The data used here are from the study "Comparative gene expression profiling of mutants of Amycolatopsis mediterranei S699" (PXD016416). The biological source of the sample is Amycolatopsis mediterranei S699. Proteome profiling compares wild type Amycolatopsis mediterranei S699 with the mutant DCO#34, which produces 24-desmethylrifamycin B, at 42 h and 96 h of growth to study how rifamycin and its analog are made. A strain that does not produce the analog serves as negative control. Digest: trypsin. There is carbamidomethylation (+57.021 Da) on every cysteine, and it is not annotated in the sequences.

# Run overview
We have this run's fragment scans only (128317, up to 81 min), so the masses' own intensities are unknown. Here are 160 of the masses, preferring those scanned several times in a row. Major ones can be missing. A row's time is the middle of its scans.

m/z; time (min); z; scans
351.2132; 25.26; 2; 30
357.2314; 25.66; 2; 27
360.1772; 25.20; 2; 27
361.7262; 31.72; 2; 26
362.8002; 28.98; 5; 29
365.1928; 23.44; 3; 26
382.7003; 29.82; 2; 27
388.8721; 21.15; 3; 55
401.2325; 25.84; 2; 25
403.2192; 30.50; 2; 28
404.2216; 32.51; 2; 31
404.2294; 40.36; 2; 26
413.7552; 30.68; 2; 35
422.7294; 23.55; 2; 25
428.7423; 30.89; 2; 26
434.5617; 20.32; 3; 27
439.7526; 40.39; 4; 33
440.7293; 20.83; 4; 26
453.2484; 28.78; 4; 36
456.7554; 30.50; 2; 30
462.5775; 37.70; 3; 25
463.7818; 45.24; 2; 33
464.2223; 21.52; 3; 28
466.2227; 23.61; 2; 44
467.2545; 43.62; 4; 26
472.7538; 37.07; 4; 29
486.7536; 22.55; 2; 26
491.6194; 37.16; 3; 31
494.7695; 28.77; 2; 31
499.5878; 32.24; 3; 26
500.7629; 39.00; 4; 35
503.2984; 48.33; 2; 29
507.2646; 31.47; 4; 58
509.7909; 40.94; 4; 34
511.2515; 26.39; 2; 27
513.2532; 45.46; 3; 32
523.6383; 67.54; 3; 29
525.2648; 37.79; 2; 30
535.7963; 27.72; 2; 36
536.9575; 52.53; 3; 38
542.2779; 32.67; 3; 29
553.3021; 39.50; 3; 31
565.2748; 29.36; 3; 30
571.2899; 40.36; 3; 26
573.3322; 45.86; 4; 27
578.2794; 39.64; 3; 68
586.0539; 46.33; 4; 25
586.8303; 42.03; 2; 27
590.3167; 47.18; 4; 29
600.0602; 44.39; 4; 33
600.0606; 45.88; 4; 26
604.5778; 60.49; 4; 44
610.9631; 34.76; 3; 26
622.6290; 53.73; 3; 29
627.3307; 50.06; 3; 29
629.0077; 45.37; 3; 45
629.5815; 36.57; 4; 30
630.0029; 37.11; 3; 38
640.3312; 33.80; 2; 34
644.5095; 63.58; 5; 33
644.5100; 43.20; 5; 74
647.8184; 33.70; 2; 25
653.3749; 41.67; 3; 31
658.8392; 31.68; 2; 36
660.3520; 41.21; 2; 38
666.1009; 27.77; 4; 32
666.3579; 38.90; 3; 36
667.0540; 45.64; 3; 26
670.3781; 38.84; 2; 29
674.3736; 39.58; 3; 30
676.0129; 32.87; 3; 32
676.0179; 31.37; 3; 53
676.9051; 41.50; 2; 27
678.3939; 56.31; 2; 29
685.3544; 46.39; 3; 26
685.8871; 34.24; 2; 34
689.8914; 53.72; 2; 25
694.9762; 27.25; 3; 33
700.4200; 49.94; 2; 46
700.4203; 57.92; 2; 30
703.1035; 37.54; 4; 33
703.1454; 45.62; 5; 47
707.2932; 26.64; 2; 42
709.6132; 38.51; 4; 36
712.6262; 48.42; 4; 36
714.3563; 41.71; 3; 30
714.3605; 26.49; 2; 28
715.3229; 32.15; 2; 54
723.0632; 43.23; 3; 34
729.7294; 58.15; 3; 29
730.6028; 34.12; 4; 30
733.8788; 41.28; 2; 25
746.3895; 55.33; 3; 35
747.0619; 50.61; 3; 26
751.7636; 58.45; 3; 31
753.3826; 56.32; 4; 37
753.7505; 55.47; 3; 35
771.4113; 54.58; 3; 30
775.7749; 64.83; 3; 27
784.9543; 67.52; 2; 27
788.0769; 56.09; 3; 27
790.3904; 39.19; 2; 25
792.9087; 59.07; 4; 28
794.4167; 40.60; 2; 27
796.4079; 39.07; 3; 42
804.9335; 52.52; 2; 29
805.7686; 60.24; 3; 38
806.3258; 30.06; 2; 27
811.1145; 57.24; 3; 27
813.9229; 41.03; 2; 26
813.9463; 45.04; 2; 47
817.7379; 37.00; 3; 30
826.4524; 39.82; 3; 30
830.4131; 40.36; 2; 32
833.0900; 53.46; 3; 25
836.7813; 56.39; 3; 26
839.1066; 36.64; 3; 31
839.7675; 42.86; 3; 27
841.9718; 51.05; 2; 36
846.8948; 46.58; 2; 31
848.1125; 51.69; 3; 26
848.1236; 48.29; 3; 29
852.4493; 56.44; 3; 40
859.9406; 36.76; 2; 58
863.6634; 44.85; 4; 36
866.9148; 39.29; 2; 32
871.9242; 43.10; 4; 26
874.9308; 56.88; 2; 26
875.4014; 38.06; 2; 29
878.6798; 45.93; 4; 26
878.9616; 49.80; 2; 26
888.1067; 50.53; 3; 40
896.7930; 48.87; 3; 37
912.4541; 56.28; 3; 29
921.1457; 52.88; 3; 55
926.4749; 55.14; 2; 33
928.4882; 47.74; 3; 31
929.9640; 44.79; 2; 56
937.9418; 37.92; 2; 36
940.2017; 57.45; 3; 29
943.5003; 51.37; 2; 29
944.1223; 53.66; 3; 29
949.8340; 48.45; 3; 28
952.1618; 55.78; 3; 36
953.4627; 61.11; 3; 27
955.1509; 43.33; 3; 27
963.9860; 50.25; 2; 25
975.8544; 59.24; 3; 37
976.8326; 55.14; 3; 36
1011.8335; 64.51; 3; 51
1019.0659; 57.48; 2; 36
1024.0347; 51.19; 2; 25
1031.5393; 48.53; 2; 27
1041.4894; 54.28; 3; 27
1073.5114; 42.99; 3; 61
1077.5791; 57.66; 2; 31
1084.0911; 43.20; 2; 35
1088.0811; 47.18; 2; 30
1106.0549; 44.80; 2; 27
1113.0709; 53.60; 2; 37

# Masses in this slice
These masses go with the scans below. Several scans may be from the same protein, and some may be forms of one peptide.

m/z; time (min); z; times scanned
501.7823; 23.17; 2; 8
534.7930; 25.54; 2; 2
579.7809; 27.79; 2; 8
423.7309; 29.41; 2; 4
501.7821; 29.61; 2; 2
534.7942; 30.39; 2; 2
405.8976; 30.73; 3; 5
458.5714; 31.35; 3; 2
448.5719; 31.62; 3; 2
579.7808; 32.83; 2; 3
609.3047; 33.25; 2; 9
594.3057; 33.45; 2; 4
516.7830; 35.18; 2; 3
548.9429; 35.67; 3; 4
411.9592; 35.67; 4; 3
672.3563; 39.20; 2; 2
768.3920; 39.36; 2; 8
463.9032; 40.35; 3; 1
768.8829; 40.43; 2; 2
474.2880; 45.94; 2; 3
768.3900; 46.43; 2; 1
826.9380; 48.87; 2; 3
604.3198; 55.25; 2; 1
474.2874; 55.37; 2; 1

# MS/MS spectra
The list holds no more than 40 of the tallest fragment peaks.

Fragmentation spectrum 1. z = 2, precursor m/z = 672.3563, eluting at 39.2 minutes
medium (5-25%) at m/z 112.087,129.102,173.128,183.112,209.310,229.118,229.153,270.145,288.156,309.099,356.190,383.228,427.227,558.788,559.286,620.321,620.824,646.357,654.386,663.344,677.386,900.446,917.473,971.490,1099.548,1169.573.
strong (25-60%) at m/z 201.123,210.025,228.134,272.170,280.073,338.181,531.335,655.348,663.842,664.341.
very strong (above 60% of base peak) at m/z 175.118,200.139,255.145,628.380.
Interpretation: NIQAAAEDSLRR
Posterior probability: 0.99
Could also be: none
Interpreted peaks: a2 at 200.139; y1 at 175.118; b3-H2O at 338.181; precursor-NH3^2+ M+1 at 664.341; precursor-NH3^2+ at 663.842; y4 at 531.335; b2 at 228.134; internal SL at 201.123; y10^2+ M+1 at 559.286; b4 at 427.227; b3 at 356.190; internal SL-H2O at 183.112; y10^2+ at 558.788; y9-NH3 at 971.490; y10-NH3 at 1099.548; y8-NH3 at 900.446; precursor-H2O^2+ at 663.344; y8 at 917.473; y5 at 646.357; b11 at 1169.573; internal SL-CO at 173.128; imm R-NH3 at 112.087

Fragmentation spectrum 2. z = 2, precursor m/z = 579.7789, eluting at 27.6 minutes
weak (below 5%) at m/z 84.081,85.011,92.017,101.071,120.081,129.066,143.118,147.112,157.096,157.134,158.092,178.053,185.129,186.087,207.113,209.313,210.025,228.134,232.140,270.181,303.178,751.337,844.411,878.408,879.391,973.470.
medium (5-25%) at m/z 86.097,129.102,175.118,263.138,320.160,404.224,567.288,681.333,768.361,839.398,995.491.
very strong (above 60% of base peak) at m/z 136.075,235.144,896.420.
Interpretation: YVGASNYTAGR
Posterior probability: 0.99
Could also be: none
Interpreted peaks: y9 at 896.420; a2 at 235.144; imm Y at 136.075; y7 at 768.361; b2 at 263.138; b3 at 320.160; internal VG-CO at 129.102; y6 at 681.333; y4 at 404.224; y8 at 839.398; y5 at 567.288; y1 at 175.118; y10 at 995.491; y9-NH3 at 879.391; y9-H2O at 878.408; y3 at 303.178; y2 at 232.140; internal VGA at 228.134; internal GA-CO at 101.071; internal VG at 157.096; internal GA at 129.066; y1-NH3 at 158.092; y7-NH3 at 751.337

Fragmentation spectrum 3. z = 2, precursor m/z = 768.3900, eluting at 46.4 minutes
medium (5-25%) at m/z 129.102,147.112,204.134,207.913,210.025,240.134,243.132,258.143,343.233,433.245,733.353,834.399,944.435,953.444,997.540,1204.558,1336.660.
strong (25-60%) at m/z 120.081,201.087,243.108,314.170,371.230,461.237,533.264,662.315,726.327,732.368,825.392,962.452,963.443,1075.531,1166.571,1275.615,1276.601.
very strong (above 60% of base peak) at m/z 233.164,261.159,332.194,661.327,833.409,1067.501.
Interpretation: FLAELETAGASNGAGK
Posterior probability: 0.99
Could also be: none
Interpreted peaks: a2 at 233.164; b2 at 261.159; y10 at 833.409; y8 at 661.327; b3 at 332.194; y11 at 962.452; y12 at 1075.531; imm F at 120.081; y9 at 732.368; y14 at 1275.615; internal LAE at 314.170; b4 at 461.237; y6 at 533.264; internal AE at 201.087; internal NGA at 243.108; y2 at 204.134; y1-H2O at 129.102; y3-NH3 at 258.143; internal EL at 243.132; y1 at 147.112; a4 at 433.245; y11-H2O at 944.435
Likely interfering peptide: VTGLVNQVYAESEK/2 at m/z 768.90, with b4 at 371.230; y6 at 726.327; y7 at 825.392; y9 at 1067.501; y10 at 1166.571

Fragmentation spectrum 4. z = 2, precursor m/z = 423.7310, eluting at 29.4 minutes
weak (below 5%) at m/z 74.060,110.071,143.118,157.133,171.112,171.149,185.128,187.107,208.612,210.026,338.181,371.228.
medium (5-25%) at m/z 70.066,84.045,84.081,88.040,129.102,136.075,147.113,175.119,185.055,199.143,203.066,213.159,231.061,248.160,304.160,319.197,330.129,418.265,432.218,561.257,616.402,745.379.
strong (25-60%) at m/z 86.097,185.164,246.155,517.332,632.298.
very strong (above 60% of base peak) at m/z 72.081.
Interpretation: DDVVVATK
Posterior probability: 0.99
Could also be: none
Interpreted peaks: imm V at 72.081; y5 at 517.332; y4 at 418.265; b2 at 231.061; y1-H2O at 129.102; y3 at 319.197; a2 at 203.066; y2 at 248.160; y6 at 616.402; imm K-NH3 at 84.081; y1 at 147.113; a1 at 88.040; b3 at 330.129; internal VV at 199.143; internal VV-CO at 171.149; imm T at 74.060; internal VVAT at 371.228; internal VA-CO at 143.118; internal VA at 171.112

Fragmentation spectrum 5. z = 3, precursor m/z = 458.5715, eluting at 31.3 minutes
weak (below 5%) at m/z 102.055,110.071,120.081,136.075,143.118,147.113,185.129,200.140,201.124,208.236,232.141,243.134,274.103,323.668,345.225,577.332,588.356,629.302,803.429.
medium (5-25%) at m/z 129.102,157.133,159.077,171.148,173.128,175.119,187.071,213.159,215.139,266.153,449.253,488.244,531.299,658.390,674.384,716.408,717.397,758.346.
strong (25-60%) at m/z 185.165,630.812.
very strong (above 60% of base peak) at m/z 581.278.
Interpretation: IVGESLEDEARR
Posterior probability: 0.99
Could also be: none
Interpreted peaks: y10^2+ at 581.278; a2 at 185.165; y11^2+ at 630.812; y1 at 175.119; y8^2+ at 488.244; b2 at 213.159; y4^2+ at 266.153; internal LE-CO at 215.139; y6-NH3 at 758.346; internal GE at 187.071; internal SL-CO at 173.128; y4 at 531.299; internal GE-CO at 159.077; internal GES at 274.103; imm E at 102.055; internal LE at 243.134; y5-NH3 at 629.302; y5^2+ at 323.668; internal SL at 201.124

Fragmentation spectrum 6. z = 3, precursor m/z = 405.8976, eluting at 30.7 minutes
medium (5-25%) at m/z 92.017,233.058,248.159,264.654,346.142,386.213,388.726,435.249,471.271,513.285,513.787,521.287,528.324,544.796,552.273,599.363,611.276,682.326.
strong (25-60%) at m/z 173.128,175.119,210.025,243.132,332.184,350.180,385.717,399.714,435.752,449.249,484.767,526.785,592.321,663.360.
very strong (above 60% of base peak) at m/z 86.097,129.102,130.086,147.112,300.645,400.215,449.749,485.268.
Interpretation: GRRDDVVVATK
Posterior probability: 0.99
Could also be: none
Interpreted peaks: b5^2+ at 300.645; y1-H2O at 129.102; y1-NH3 at 130.086; y1 at 147.112; b8^2+ at 449.249; b7^2+ at 399.714; b9^2+ at 484.767; b4^2+ at 243.132; b6^2+ at 350.180; y2 at 248.159; b6-NH3 at 682.326

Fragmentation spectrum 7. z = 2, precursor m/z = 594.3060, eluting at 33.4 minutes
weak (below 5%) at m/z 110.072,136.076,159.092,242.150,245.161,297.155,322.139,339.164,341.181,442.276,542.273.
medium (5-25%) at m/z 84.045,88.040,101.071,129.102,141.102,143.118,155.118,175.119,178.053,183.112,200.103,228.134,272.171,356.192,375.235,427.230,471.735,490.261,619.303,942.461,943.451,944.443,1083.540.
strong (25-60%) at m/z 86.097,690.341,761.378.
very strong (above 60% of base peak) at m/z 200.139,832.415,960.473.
Compared with scan 1, the neutral mass is about 156.10 Da lighter. Shared peaks include that scan's b2, b3, b4 and y1. Shifted by that mass: scan 1's y4 to 375.235 (y3 here), y5 to 490.261 (y4 here), y8 to 761.378 (y7 here).
Interpretation: NIQAAAEDSLR
Posterior probability: 0.99
Could also be: none
Interpreted peaks: a2 at 200.139; y8 at 832.415; y9 at 960.473; y7 at 761.378; imm L/I at 86.097; y6 at 690.341; b2 at 228.134; y9-H2O^2+ at 471.735; y9-NH3 at 943.451; imm Q at 101.071; y3 at 375.235; b3 at 356.192; y5 at 619.303; y1 at 175.119; y4 at 490.261; imm E-H2O at 84.045; internal QA at 200.103; imm D at 88.040; y9-H2O at 942.461; b4 at 427.230; internal IQ at 242.150; b3-NH3 at 339.164

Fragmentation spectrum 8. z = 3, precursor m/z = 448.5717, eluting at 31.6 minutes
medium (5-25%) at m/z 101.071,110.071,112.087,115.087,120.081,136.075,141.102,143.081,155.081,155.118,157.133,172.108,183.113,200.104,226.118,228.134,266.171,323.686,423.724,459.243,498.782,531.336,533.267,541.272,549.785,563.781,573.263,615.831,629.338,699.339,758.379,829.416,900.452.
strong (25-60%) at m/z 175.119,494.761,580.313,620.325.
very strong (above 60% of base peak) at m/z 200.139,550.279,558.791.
Same neutral mass as scan 1, in a different charge state, but 8 min earlier. Shared peaks include scan 1's b2, y1, y4 and y10^2+.
Interpretation: NIQAAAEDSLRR
Posterior probability: 0.99
Could also be: none
Interpreted peaks: a2 at 200.139; y10^2+ at 558.791; y10-NH3^2+ at 550.279; y9^2+ at 494.761; y1 at 175.119; y10-H2O^2+ at 549.785; y4^2+ at 266.171; y8^2+ at 459.243; y7^2+ at 423.724; b2 at 228.134; imm Q at 101.071; y4 at 531.336; y5-NH3 at 629.338; y7-NH3 at 829.416; internal QA at 200.104; y6-NH3 at 758.379; internal AA at 143.081; imm R-NH3 at 112.087; internal QA-CO at 172.108; y5^2+ at 323.686; internal AA-CO at 115.087; y8-NH3 at 900.452

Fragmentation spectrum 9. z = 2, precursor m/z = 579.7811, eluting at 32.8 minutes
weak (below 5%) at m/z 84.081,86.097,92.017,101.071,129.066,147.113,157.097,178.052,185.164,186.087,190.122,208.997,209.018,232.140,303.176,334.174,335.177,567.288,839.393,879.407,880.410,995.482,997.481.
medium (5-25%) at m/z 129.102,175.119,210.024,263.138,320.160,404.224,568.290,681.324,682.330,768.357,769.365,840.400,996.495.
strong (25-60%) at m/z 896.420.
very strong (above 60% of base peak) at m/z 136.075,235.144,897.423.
Same precursor as scan 2, but 5 min later. Shared peaks include scan 2's y3, y4, y5, y6, y7, y8, y9 and y10.
Interpretation: YVGASNYTAGR
Posterior probability: 0.99
Could also be: none
Interpreted peaks: a2 at 235.144; imm Y at 136.075; y9 at 896.420; b2 at 263.138; b3 at 320.160; y7 at 768.357; internal VG-CO at 129.102; y4 at 404.224; y1 at 175.119; y6 at 681.324; y5 at 567.288; y3 at 303.176; internal GA at 129.066; y2 at 232.140; y8 at 839.393; internal VG at 157.097; internal GA-CO at 101.071; y10 at 995.482

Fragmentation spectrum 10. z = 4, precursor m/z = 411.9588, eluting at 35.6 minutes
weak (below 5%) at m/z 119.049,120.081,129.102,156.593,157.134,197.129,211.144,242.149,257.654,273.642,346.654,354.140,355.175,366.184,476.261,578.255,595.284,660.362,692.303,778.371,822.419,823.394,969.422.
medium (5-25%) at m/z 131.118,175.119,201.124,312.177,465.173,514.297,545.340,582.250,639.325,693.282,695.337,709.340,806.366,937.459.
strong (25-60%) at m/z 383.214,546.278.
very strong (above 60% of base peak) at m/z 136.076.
Interpretation: LQTDHIDLYYAHR
Posterior probability: 0.99
Could also be: none
Interpreted peaks: imm Y at 136.076; y4 at 546.278; y3 at 383.214; y1 at 175.119; y5 at 709.340; y2 at 312.177; b7-NH3 at 806.366; y7 at 937.459; y4^2+ at 273.642; b7 at 823.394; internal TDH at 354.140; y6 at 822.419; y2^2+ at 156.593; b5-NH3 at 578.255; y3-NH3 at 366.184; b5 at 595.284; b2 at 242.149; y5^2+ at 355.175

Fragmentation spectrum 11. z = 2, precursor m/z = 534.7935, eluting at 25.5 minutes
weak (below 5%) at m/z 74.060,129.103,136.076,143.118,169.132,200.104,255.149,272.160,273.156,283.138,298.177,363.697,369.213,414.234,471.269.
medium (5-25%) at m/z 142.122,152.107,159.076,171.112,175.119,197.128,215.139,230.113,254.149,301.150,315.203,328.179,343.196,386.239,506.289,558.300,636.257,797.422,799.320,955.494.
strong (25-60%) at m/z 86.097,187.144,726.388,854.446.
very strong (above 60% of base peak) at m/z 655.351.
Interpretation: LTGAAPSAAGPR
Posterior probability: 0.99
Could also be: none
Interpreted peaks: y7 at 655.351; y10 at 854.446; imm L/I at 86.097; a2 at 187.144; y8 at 726.388; internal TGA at 230.113; b2 at 215.139; internal TGAA at 301.150; y7^2+ at 328.179; b3-H2O at 254.149; y11 at 955.494; y6 at 558.300; b2-H2O at 197.128; internal TG at 159.076; b4 at 343.196; a4 at 315.203; a5 at 386.239; y1 at 175.119; b3 at 272.160; y5 at 471.269; internal GAA at 200.104; imm T at 74.060; y8^2+ at 363.697; b5 at 414.234

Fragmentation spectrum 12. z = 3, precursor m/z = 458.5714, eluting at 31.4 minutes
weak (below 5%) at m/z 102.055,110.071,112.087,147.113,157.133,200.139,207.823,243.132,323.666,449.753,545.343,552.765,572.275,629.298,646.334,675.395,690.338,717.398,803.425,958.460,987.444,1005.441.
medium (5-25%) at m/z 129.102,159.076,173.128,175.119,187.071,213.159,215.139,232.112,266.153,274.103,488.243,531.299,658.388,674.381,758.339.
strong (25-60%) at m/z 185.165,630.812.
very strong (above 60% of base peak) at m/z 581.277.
Same precursor as scan 5 and at about the same time. Shared peaks include that scan's b2, y1, y4, y4^2+, y5^2+, y8^2+, y10^2+ and y11^2+.
Interpretation: IVGESLEDEARR
Posterior probability: 0.99
Could also be: none
Interpreted peaks: y10^2+ at 581.277; a2 at 185.165; y11^2+ at 630.812; y1 at 175.119; y8^2+ at 488.243; b2 at 213.159; internal LE-CO at 215.139; y4^2+ at 266.153; y6-NH3 at 758.339; internal GE at 187.071; internal GE-CO at 159.076; internal GES at 274.103; y4 at 531.299; y5-NH3 at 629.298; y5^2+ at 323.666; y10-H2O^2+ at 572.275; internal LE at 243.132; imm E at 102.055; y8-NH3 at 958.460; imm R-NH3 at 112.087; y9^2+ at 552.765

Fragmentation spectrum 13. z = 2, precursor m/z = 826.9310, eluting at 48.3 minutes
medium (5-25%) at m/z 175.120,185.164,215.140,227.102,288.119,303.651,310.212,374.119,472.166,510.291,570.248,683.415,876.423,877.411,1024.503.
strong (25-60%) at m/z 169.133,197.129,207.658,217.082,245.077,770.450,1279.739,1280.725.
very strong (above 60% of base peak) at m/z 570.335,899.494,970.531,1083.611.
Interpretation: DEEPVLAESLPLGAGR
Posterior probability: 0.99
Could also be: none
Interpreted peaks: y10 at 970.531; y6 at 570.335; y11 at 1083.611; y9 at 899.494; b2 at 245.077; y8 at 770.450; internal PV-CO at 169.133; internal PV at 197.129; y13 at 1279.739; a2 at 217.082; internal PVL at 310.212; y7 at 683.415; b5 at 570.248; b3 at 374.119; y1 at 175.120; internal EP at 227.102; internal PVLAE at 510.291; internal AES at 288.119

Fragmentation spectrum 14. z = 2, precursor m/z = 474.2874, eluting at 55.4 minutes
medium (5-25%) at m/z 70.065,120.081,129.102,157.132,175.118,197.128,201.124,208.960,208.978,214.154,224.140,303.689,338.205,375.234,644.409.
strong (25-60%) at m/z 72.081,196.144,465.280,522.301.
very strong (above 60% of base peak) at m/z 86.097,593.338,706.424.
Interpretation: QLLAFISR
Posterior probability: 0.99
Could also be: none
Interpreted peaks: imm L/I at 86.097; y5 at 593.338; y6 at 706.424; y4 at 522.301; precursor-H2O^2+ at 465.280; a2 at 214.154; imm F at 120.081; b2-H2O at 224.140; y3 at 375.234; internal IS at 201.124; y1 at 175.118; b3-NH3 at 338.205

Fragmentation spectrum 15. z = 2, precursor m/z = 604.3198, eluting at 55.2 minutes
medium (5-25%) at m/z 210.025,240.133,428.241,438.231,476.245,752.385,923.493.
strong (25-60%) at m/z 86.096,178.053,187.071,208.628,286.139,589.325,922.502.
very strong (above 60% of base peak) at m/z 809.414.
Interpretation: EGVLGYLETAR
Posterior probability: 0.99
Could also be: none
Interpreted peaks: y7 at 809.414; imm L/I at 86.096; y8 at 922.502; b2 at 187.071; y5 at 589.325; b3 at 286.139; y4 at 476.245; y6 at 752.385; b5-H2O at 438.231

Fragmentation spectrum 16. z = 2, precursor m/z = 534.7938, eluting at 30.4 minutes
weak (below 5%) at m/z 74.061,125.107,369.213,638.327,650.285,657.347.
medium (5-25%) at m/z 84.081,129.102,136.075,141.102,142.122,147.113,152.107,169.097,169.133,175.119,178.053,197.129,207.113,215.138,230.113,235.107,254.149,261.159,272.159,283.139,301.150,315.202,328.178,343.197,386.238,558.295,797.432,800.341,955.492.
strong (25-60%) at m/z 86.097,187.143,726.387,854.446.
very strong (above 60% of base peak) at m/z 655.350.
The same precursor as scan 11, but 5 min later. Shared peaks include that scan's b4, y1, y6, y7, y7^2+, y8, y10 and y11.
Interpretation: LTGAAPSAAGPR
Posterior probability: 0.99
Could also be: none
Interpreted peaks: y7 at 655.350; y10 at 854.446; imm L/I at 86.097; a2 at 187.143; y8 at 726.387; internal TGA at 230.113; b3-H2O at 254.149; internal TGAA at 301.150; y7^2+ at 328.178; b2 at 215.138; a4 at 315.202; y11 at 955.492; b2-H2O at 197.129; y9 at 797.432; internal AP-CO at 141.102; b3 at 272.159; b4 at 343.197; internal AP at 169.097; y1 at 175.119; y6 at 558.295; y7-NH3 at 638.327; imm T at 74.061

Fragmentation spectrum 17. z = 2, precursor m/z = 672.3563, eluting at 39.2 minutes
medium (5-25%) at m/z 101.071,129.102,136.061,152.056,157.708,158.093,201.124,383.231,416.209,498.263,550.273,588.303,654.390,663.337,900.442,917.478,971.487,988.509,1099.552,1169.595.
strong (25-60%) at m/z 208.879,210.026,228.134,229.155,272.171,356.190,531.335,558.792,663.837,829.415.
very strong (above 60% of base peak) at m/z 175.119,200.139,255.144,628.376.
The same precursor as scan 1 and at about the same time. The peaks in common include scan 1's b2, b3, b11, y1, y4, y8 and y10^2+.
Interpretation: NIQAAAEDSLRR
Posterior probability: 0.99
Could also be: none
Interpreted peaks: y1 at 175.119; a2 at 200.139; precursor-NH3^2+ at 663.837; y4 at 531.335; b2 at 228.134; b3 at 356.190; y7-NH3 at 829.415; y10^2+ at 558.792; imm Q at 101.071; b11 at 1169.595; y9 at 988.509; b5 at 498.263; precursor-H2O^2+ at 663.337; y9-NH3 at 971.487; y10-NH3 at 1099.552; internal SL at 201.124; y8-NH3 at 900.442; y8 at 917.478; y10-NH3^2+ at 550.273; y1-NH3 at 158.093

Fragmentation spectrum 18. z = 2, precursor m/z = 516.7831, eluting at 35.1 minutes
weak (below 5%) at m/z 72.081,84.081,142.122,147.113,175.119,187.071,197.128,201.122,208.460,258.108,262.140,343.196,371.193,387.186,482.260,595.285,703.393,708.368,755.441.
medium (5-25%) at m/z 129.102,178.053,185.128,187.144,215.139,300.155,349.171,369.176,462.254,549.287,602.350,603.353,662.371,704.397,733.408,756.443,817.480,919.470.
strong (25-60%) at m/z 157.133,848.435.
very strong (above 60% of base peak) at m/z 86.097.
Interpretation: LADALSISDK
Posterior probability: 0.99
Could also be: none
Interpreted peaks: imm L/I at 86.097; a2 at 157.133; y8 at 848.435; b2 at 185.128; y5 at 549.287; y9 at 919.470; y3 at 349.171; b3 at 300.155; y1-H2O at 129.102; y7 at 733.408; y6 at 662.371; y4 at 462.254; imm K-NH3 at 84.081; y1 at 147.113; y2 at 262.140; internal DALS at 387.186; internal ADA at 258.108; b4 at 371.193; a4 at 343.196; internal AD at 187.071; internal LS at 201.122

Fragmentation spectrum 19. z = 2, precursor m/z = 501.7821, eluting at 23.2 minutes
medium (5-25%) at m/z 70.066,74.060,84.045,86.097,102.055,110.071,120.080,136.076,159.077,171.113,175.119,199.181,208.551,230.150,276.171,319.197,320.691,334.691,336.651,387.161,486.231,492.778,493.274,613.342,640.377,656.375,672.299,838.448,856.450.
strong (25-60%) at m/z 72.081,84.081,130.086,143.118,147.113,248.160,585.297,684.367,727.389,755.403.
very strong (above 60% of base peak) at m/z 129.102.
Compared with scan 4, this peptide measures about 156.10 Da heavier. The peaks in common include that scan's y1, y2 and y3. Shifted by that mass: that scan's b2 to 387.161 (b3 here), b3 to 486.231 (b4 here).
Interpretation: RDDVVVATK
Posterior probability: 0.99
Could also be: none
Interpreted peaks: y1-H2O at 129.102; imm V at 72.081; imm K-NH3 at 84.081; y1 at 147.113; b7 at 755.403; b5 at 585.297; b6 at 684.367; y2 at 248.160; internal VA-CO at 143.118; y1-NH3 at 130.086; imm T at 74.060; y3 at 319.197; b3 at 387.161; internal VA at 171.113; a6 at 656.375; b4 at 486.231; y2-H2O at 230.150; b8 at 856.450; precursor-NH3^2+ at 493.274; precursor-H2O^2+ at 492.778; b8-H2O at 838.448

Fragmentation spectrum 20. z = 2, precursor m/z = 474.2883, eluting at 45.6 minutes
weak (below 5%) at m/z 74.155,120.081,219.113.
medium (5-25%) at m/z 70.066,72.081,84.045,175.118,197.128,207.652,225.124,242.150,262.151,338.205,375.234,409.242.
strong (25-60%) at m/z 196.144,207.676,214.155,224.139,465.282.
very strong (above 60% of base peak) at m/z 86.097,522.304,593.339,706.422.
The same precursor as scan 14, but 10 min earlier. Recurring here: that scan's y1, y3, y4, y5 and y6.
Interpretation: QLLAFISR
Posterior probability: 0.99
Could also be: none
Interpreted peaks: imm L/I at 86.097; y6 at 706.422; y5 at 593.339; y4 at 522.304; precursor-H2O^2+ at 465.282; a2 at 214.155; b2-H2O at 224.139; b3-NH3 at 338.205; y3 at 375.234; y2 at 262.151; y1 at 175.118; b2 at 242.150; b4-NH3 at 409.242; imm Q-NH3 at 84.045; b2-NH3 at 225.124; internal AF at 219.113; imm F at 120.081

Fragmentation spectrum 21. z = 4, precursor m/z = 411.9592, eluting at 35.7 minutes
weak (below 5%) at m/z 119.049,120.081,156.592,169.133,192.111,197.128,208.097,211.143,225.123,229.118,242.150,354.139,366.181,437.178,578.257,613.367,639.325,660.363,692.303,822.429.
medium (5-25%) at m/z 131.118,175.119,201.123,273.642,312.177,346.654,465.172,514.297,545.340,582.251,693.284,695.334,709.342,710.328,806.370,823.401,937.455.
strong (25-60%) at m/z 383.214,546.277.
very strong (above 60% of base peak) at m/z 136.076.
The same precursor as scan 10 and at about the same time. Recurring here: scan 10's y2, y2^2+, y3, y4, y4^2+, y5, y6 and y7.
Interpretation: LQTDHIDLYYAHR
Posterior probability: 0.99
Could also be: none
Interpreted peaks: imm Y at 136.076; y4 at 546.277; y3 at 383.214; y1 at 175.119; y2 at 312.177; y5 at 709.342; internal ID-CO at 201.123; b7-NH3 at 806.370; y7 at 937.455; y4^2+ at 273.642; b7 at 823.401; y2^2+ at 156.592; b2 at 242.150; internal TDH at 354.139; internal ID at 229.118; y6 at 822.429; y3^2+ at 192.111; b5-NH3 at 578.257; b2-NH3 at 225.123

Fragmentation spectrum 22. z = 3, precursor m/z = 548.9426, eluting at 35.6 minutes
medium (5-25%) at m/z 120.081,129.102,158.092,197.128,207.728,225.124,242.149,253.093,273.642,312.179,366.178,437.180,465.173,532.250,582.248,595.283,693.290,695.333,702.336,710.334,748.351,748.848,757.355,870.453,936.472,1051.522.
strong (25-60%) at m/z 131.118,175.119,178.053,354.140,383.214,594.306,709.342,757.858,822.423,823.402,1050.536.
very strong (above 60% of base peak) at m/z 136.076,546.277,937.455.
Same neutral mass as scan 10, in a different charge state and at about the same time. The peaks in common include that scan's y1, y2, y3, y4, y4^2+, y5, y6 and y7.
Interpretation: LQTDHIDLYYAHR
Posterior probability: 0.99
Could also be: none
Interpreted peaks: imm Y at 136.076; y7 at 937.455; y4 at 546.277; y1 at 175.119; y5 at 709.342; y3 at 383.214; b7 at 823.402; y12-NH3^2+ at 757.858; y8 at 1050.536; y6 at 822.423; internal TDH at 354.140; y9^2+ at 594.306; y11^2+ at 702.336; b2 at 242.149; y2 at 312.179; b5 at 595.283; b8 at 936.472; y12-H2O^2+ at 757.355; b2-NH3 at 225.124; internal DH at 253.093; y4^2+ at 273.642; internal DHI at 366.178; y1-NH3 at 158.092

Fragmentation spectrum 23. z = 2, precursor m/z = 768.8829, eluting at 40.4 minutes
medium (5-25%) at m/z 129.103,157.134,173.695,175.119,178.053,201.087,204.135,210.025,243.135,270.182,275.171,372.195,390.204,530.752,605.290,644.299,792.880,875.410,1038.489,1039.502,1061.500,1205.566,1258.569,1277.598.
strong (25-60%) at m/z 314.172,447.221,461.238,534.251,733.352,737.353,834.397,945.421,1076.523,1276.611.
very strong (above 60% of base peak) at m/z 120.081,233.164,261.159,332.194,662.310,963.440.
Against scan 3, this peptide measures about 0.99 Da heavier. Shared peaks include that scan's b2, b3, b4 and y2. Moved by the same mass: that scan's y6 to 534.251, y8 to 662.310, y9 to 733.352, y10 to 834.397, y11 to 963.440.
Interpretation: FLAELETAGASN[+0.9840]GAGK
Posterior probability: 0.95
Could also be: none
Interpreted peaks: a2 at 233.164; b3 at 332.194; b2 at 261.159; y8 at 662.310; imm F at 120.081; y11 at 963.440; y10 at 834.397; y12 at 1076.523; y6 at 534.251; y9 at 733.352; y14 at 1276.611; y5 at 447.221; internal LAE at 314.172; y11-H2O at 945.421; b4 at 461.238; internal AE at 201.087; b12 at 1205.566; y7 at 605.290; y2 at 204.135; y3 at 275.171; internal EL at 243.135; y1-H2O at 129.103; y8-H2O at 644.299

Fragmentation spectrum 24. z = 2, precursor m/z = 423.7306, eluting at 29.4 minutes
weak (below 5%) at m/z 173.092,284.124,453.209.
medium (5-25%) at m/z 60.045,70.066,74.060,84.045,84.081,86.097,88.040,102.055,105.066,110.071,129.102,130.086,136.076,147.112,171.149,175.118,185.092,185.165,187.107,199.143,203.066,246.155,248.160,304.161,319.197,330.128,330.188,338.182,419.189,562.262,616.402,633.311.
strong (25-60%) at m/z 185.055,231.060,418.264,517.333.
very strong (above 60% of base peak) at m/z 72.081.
The same precursor as scan 4 and at about the same time. Recurring here: that scan's b2, b3, y1, y2, y3, y4, y5 and y6.
Interpretation: DDVVVATK
Posterior probability: 0.99
Could also be: none
Interpreted peaks: imm V at 72.081; y5 at 517.333; b2 at 231.060; y4 at 418.264; y3 at 319.197; a2 at 203.066; y2 at 248.160; y1-H2O at 129.102; y6 at 616.402; y1 at 147.112; imm K-NH3 at 84.081; a1 at 88.040; b3 at 330.128; internal VV at 199.143; internal VV-CO at 171.149; imm T at 74.060; y1-NH3 at 130.086; internal AT at 173.092

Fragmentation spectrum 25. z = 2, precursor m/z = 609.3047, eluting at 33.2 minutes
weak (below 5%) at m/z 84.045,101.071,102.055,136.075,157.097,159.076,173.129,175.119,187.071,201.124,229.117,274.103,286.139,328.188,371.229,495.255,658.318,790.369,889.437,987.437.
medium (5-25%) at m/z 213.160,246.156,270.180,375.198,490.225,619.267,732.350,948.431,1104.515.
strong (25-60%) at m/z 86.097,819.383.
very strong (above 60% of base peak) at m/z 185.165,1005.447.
Against scan 12, the neutral mass is about 156.10 Da lighter. The peaks in common include scan 12's b2 and y1. Shifted by that mass: scan 12's y4 to 375.198 (y3 here).
Interpretation: IVGESLEDEAR
Posterior probability: 0.99
Could also be: none
Interpreted peaks: y9 at 1005.447; a2 at 185.165; imm L/I at 86.097; y7 at 819.383; b2 at 213.160; y10 at 1104.515; y5 at 619.267; y6 at 732.350; y3 at 375.198; y4 at 490.225; y2 at 246.156; b3 at 270.180; y8 at 948.431; y1 at 175.119; y9-H2O at 987.437; internal GE at 187.071; internal VGE at 286.139; internal SL at 201.124; internal GES at 274.103; imm E-H2O at 84.045; internal VG at 157.097; internal GE-CO at 159.076; imm E at 102.055; internal SL-CO at 173.129

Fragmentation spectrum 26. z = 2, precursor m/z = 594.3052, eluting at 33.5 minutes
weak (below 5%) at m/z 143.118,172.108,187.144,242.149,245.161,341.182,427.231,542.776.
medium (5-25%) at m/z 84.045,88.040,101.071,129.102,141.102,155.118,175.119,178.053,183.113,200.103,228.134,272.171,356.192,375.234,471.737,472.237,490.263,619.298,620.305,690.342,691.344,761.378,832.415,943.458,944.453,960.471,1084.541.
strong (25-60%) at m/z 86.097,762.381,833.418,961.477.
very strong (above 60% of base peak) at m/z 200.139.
Same precursor as scan 7 and at about the same time. Recurring here: that scan's y1, y3, y4, y5, y6, y7, y8 and y9.
Interpretation: NIQAAAEDSLR
Posterior probability: 0.99
Could also be: none
Interpreted peaks: a2 at 200.139; imm L/I at 86.097; y8 at 832.415; y7 at 761.378; b2 at 228.134; imm Q at 101.071; y6 at 690.342; y3 at 375.234; y1 at 175.119; y9 at 960.471; y9-NH3 at 943.458; b3 at 356.192; y4 at 490.263; imm E-H2O at 84.045; y5 at 619.298; imm D at 88.040; internal QA at 200.103; y9-H2O^2+ at 471.737; internal IQ at 242.149; b4 at 427.231; internal QA-CO at 172.108

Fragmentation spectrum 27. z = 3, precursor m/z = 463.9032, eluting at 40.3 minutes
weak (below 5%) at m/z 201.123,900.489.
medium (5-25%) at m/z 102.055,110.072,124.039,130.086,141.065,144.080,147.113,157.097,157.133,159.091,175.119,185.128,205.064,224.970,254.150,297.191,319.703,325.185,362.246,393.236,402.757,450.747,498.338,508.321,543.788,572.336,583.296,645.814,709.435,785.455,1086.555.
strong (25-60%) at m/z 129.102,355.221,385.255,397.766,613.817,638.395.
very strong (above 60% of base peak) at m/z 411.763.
Interpretation: VGM[+15.9949]WDGRPGLSAK
Posterior probability: 0.99
Could also be: none
Interpreted peaks: y12-CH4SO^2+ at 613.817; a2 at 129.102; y12^2+ at 645.814; y10^2+ at 543.788; y1 at 147.113; y8^2+ at 393.236; y1-NH3 at 130.086; y6 at 572.336; b2 at 157.097; y10 at 1086.555; y8 at 785.455; y9^2+ at 450.747; imm W at 159.091; y2-NH3 at 201.123; y9 at 900.489

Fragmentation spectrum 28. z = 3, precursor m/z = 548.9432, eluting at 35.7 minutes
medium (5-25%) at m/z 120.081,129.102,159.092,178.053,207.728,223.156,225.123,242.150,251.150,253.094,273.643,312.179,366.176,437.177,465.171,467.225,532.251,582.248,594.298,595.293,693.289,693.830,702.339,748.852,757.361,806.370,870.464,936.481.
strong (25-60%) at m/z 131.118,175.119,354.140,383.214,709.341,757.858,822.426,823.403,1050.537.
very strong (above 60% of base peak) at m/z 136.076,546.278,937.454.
Same neutral mass as scan 21, in a different charge state and at about the same time. Recurring here: that scan's y1, y2, y3, y4, y4^2+, y5, y6 and y7.
Interpretation: LQTDHIDLYYAHR
Posterior probability: 0.99
Could also be: none
Interpreted peaks: imm Y at 136.076; y4 at 546.278; y7 at 937.454; y1 at 175.119; y3 at 383.214; y5 at 709.341; internal TDH at 354.140; y8 at 1050.537; y12-NH3^2+ at 757.858; y6 at 822.426; y9^2+ at 594.298; y11^2+ at 702.339; y2 at 312.179; b2 at 242.150; b8 at 936.481; y12-H2O^2+ at 757.361; b2-NH3 at 225.123; internal DHI at 366.176; internal HI at 251.150; y4^2+ at 273.643; internal HI-CO at 223.156; b7-NH3 at 806.370; y11-NH3^2+ at 693.830; internal TDHI at 467.225; internal DH at 253.094

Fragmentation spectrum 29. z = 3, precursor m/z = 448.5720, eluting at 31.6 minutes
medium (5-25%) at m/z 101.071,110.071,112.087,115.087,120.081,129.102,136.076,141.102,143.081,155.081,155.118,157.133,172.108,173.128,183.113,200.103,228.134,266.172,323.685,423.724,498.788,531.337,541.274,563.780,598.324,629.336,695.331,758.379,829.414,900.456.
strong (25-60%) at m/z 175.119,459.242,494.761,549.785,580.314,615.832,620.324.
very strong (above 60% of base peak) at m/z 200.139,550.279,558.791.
The same precursor as scan 8 and at about the same time. Shared peaks include scan 8's y1, y4, y4^2+, y5^2+, y7^2+, y8^2+, y9^2+ and y10^2+.
Interpretation: NIQAAAEDSLRR
Posterior probability: 0.99
Could also be: none
Interpreted peaks: a2 at 200.139; y10^2+ at 558.791; y10-NH3^2+ at 550.279; y9^2+ at 494.761; y1 at 175.119; y8^2+ at 459.242; y10-H2O^2+ at 549.785; y4^2+ at 266.172; b2 at 228.134; y7^2+ at 423.724; imm Q at 101.071; y4 at 531.337; y5-NH3 at 629.336; y5^2+ at 323.685; internal QA at 200.103; y8-NH3 at 900.456; y6-NH3 at 758.379; internal QA-CO at 172.108; internal AA-CO at 115.087; y7-NH3 at 829.414; imm R-NH3 at 112.087; internal AA at 143.081

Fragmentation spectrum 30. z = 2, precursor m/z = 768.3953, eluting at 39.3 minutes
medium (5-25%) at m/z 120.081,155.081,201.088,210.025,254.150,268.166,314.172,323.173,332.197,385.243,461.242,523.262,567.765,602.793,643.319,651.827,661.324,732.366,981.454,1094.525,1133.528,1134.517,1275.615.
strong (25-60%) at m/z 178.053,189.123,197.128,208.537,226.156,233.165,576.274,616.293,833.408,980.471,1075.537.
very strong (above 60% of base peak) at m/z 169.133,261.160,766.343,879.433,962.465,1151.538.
Same precursor as scan 3, but 7 min earlier. Shared peaks include that scan's b3, b4, y8, y9, y10, y11, y12 and y14.
Interpretation: FLAELETAGASNGAGK
Posterior probability: 0.90
Could also be: none
Interpreted peaks: y11 at 962.465; b2 at 261.160; a2 at 233.165; y10 at 833.408; y12 at 1075.537; y8 at 661.324; imm F at 120.081; y9 at 732.366; b3 at 332.197; y8-H2O at 643.319; internal LAE at 314.172; y13^2+ at 602.793; y14 at 1275.615; b4 at 461.242

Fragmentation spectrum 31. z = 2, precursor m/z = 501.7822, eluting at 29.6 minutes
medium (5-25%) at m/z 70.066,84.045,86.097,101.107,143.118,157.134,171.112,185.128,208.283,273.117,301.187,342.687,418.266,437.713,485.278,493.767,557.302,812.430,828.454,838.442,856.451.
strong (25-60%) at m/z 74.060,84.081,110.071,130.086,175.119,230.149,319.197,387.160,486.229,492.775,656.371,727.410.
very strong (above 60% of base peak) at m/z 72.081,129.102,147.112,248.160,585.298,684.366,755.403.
Same precursor as scan 19, but 6 min later. Recurring here: scan 19's b4, b5, b6, b7, b8, y1, y2 and y3.
Interpretation: RDDVVVATK
Posterior probability: 0.99
Could also be: none
Interpreted peaks: imm V at 72.081; b5 at 585.298; b7 at 755.403; b6 at 684.366; y1 at 147.112; y1-H2O at 129.102; y2 at 248.160; imm K-NH3 at 84.081; y1-NH3 at 130.086; imm T at 74.060; y3 at 319.197; a7 at 727.410; b4 at 486.229; b3 at 387.160; precursor-H2O^2+ at 492.775; y2-H2O at 230.149; a6 at 656.371; b8 at 856.451; a8 at 828.454; b6^2+ at 342.687; y4 at 418.266; b8-H2O at 838.442; y3-H2O at 301.187; a5 at 557.302; internal VA-CO at 143.118; imm K at 101.107; internal VA at 171.112

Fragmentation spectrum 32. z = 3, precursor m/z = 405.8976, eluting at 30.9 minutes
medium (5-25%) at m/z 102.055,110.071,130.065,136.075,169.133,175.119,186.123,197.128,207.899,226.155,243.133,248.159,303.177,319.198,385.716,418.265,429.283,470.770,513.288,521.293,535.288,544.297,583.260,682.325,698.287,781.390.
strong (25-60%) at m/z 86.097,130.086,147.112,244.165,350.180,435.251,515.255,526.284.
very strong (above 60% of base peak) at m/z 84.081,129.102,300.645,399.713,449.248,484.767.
The same precursor as scan 6 and at about the same time. Shared peaks include scan 6's b4^2+, b5^2+, b6^2+, b7^2+, b8^2+, b9^2+, y1 and y2.
Interpretation: GRRDDVVVATK
Posterior probability: 0.99
Could also be: none
Interpreted peaks: y1-H2O at 129.102; b5^2+ at 300.645; imm K-NH3 at 84.081; b8^2+ at 449.248; b9^2+ at 484.767; b7^2+ at 399.713; y1-NH3 at 130.086; y1 at 147.112; b10-H2O^2+ at 526.284; b6^2+ at 350.180; b4^2+ at 243.133; y2 at 248.159; b5-NH3 at 583.260; b10^2+ at 535.288; b7-NH3 at 781.390; b6-NH3 at 682.325; y3 at 319.198; y4 at 418.265

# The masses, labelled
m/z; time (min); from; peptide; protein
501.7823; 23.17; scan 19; RDDVVVATK; Aldo/keto reductase (A0A9R0P7Y6)
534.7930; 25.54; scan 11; LTGAAPSAAGPR; Ppx/GppA phosphatase (A0A9R0U5W8)
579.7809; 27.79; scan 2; YVGASNYTAGR; Aldo/keto reductase (A0A9R0P7Y6)
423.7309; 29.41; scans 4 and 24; DDVVVATK; Aldo/keto reductase (A0A9R0P7Y6)
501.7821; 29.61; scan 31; RDDVVVATK; Aldo/keto reductase (A0A9R0P7Y6)
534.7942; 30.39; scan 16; LTGAAPSAAGPR; Ppx/GppA phosphatase (A0A9R0U5W8)
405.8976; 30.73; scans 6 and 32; GRRDDVVVATK; Aldo/keto reductase (A0A9R0P7Y6)
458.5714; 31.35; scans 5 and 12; IVGESLEDEARR; atpF
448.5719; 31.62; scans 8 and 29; NIQAAAEDSLRR; Aldo/keto reductase (A0A9R0P7Y6)
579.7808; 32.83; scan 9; YVGASNYTAGR; Aldo/keto reductase (A0A9R0P7Y6)
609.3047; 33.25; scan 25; IVGESLEDEAR; atpF
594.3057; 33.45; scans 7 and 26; NIQAAAEDSLR; Aldo/keto reductase (A0A9R0P7Y6)
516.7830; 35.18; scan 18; LADALSISDK; Aldo/keto reductase (A0A9R0P7Y6)
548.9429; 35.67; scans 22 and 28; LQTDHIDLYYAHR; Aldo/keto reductase (A0A9R0P7Y6)
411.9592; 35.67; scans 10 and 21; LQTDHIDLYYAHR; Aldo/keto reductase (A0A9R0P7Y6)
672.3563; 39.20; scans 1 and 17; NIQAAAEDSLRR; Aldo/keto reductase (A0A9R0P7Y6)
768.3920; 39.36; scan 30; FLAELETAGASNGAGK; atpF
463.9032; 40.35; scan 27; VGM[+15.9949]WDGRPGLSAK; Aldo/keto reductase (A0A9R0P7Y6)
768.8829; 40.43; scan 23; FLAELETAGASN[+0.9840]GAGK; atpF
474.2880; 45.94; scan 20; QLLAFISR; Ppx/GppA phosphatase (A0A9R0U5W8)
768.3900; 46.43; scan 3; FLAELETAGASNGAGK; atpF
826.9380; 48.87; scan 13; DEEPVLAESLPLGAGR; Ppx/GppA phosphatase (A0A9R0U5W8)
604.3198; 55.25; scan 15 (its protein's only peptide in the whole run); EGVLGYLETAR; HAD family hydrolase (A0A9R0P4S4) (rests on one peptide)
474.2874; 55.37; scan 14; QLLAFISR; Ppx/GppA phosphatase (A0A9R0U5W8)

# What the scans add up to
- Scans 1, 2, 4, 6, 7, 8, 9, 10, 17, 18, 19, 21, 22, 24, 26, 27, 28, 29, 31 and 32: 9 peptides of Aldo/keto reductase (RAM_46730, A0A9R0P7Y6). These scans cover residues 69-117 and 142-162 of its 302 residues.
- Scans 3, 5, 12, 23, 25 and 30: 3 peptides of ATP synthase subunit b (atpF, A0A9R0P567). These scans cover residues 153-164 and 171-186 of its 186 residues.
- Scans 11, 13, 14, 16 and 20: 3 peptides of Ppx/GppA phosphatase (RAM_02370, A0A9R0U5W8). These scans cover residues 148-163, 219-230 and 242-249 of its 327 residues.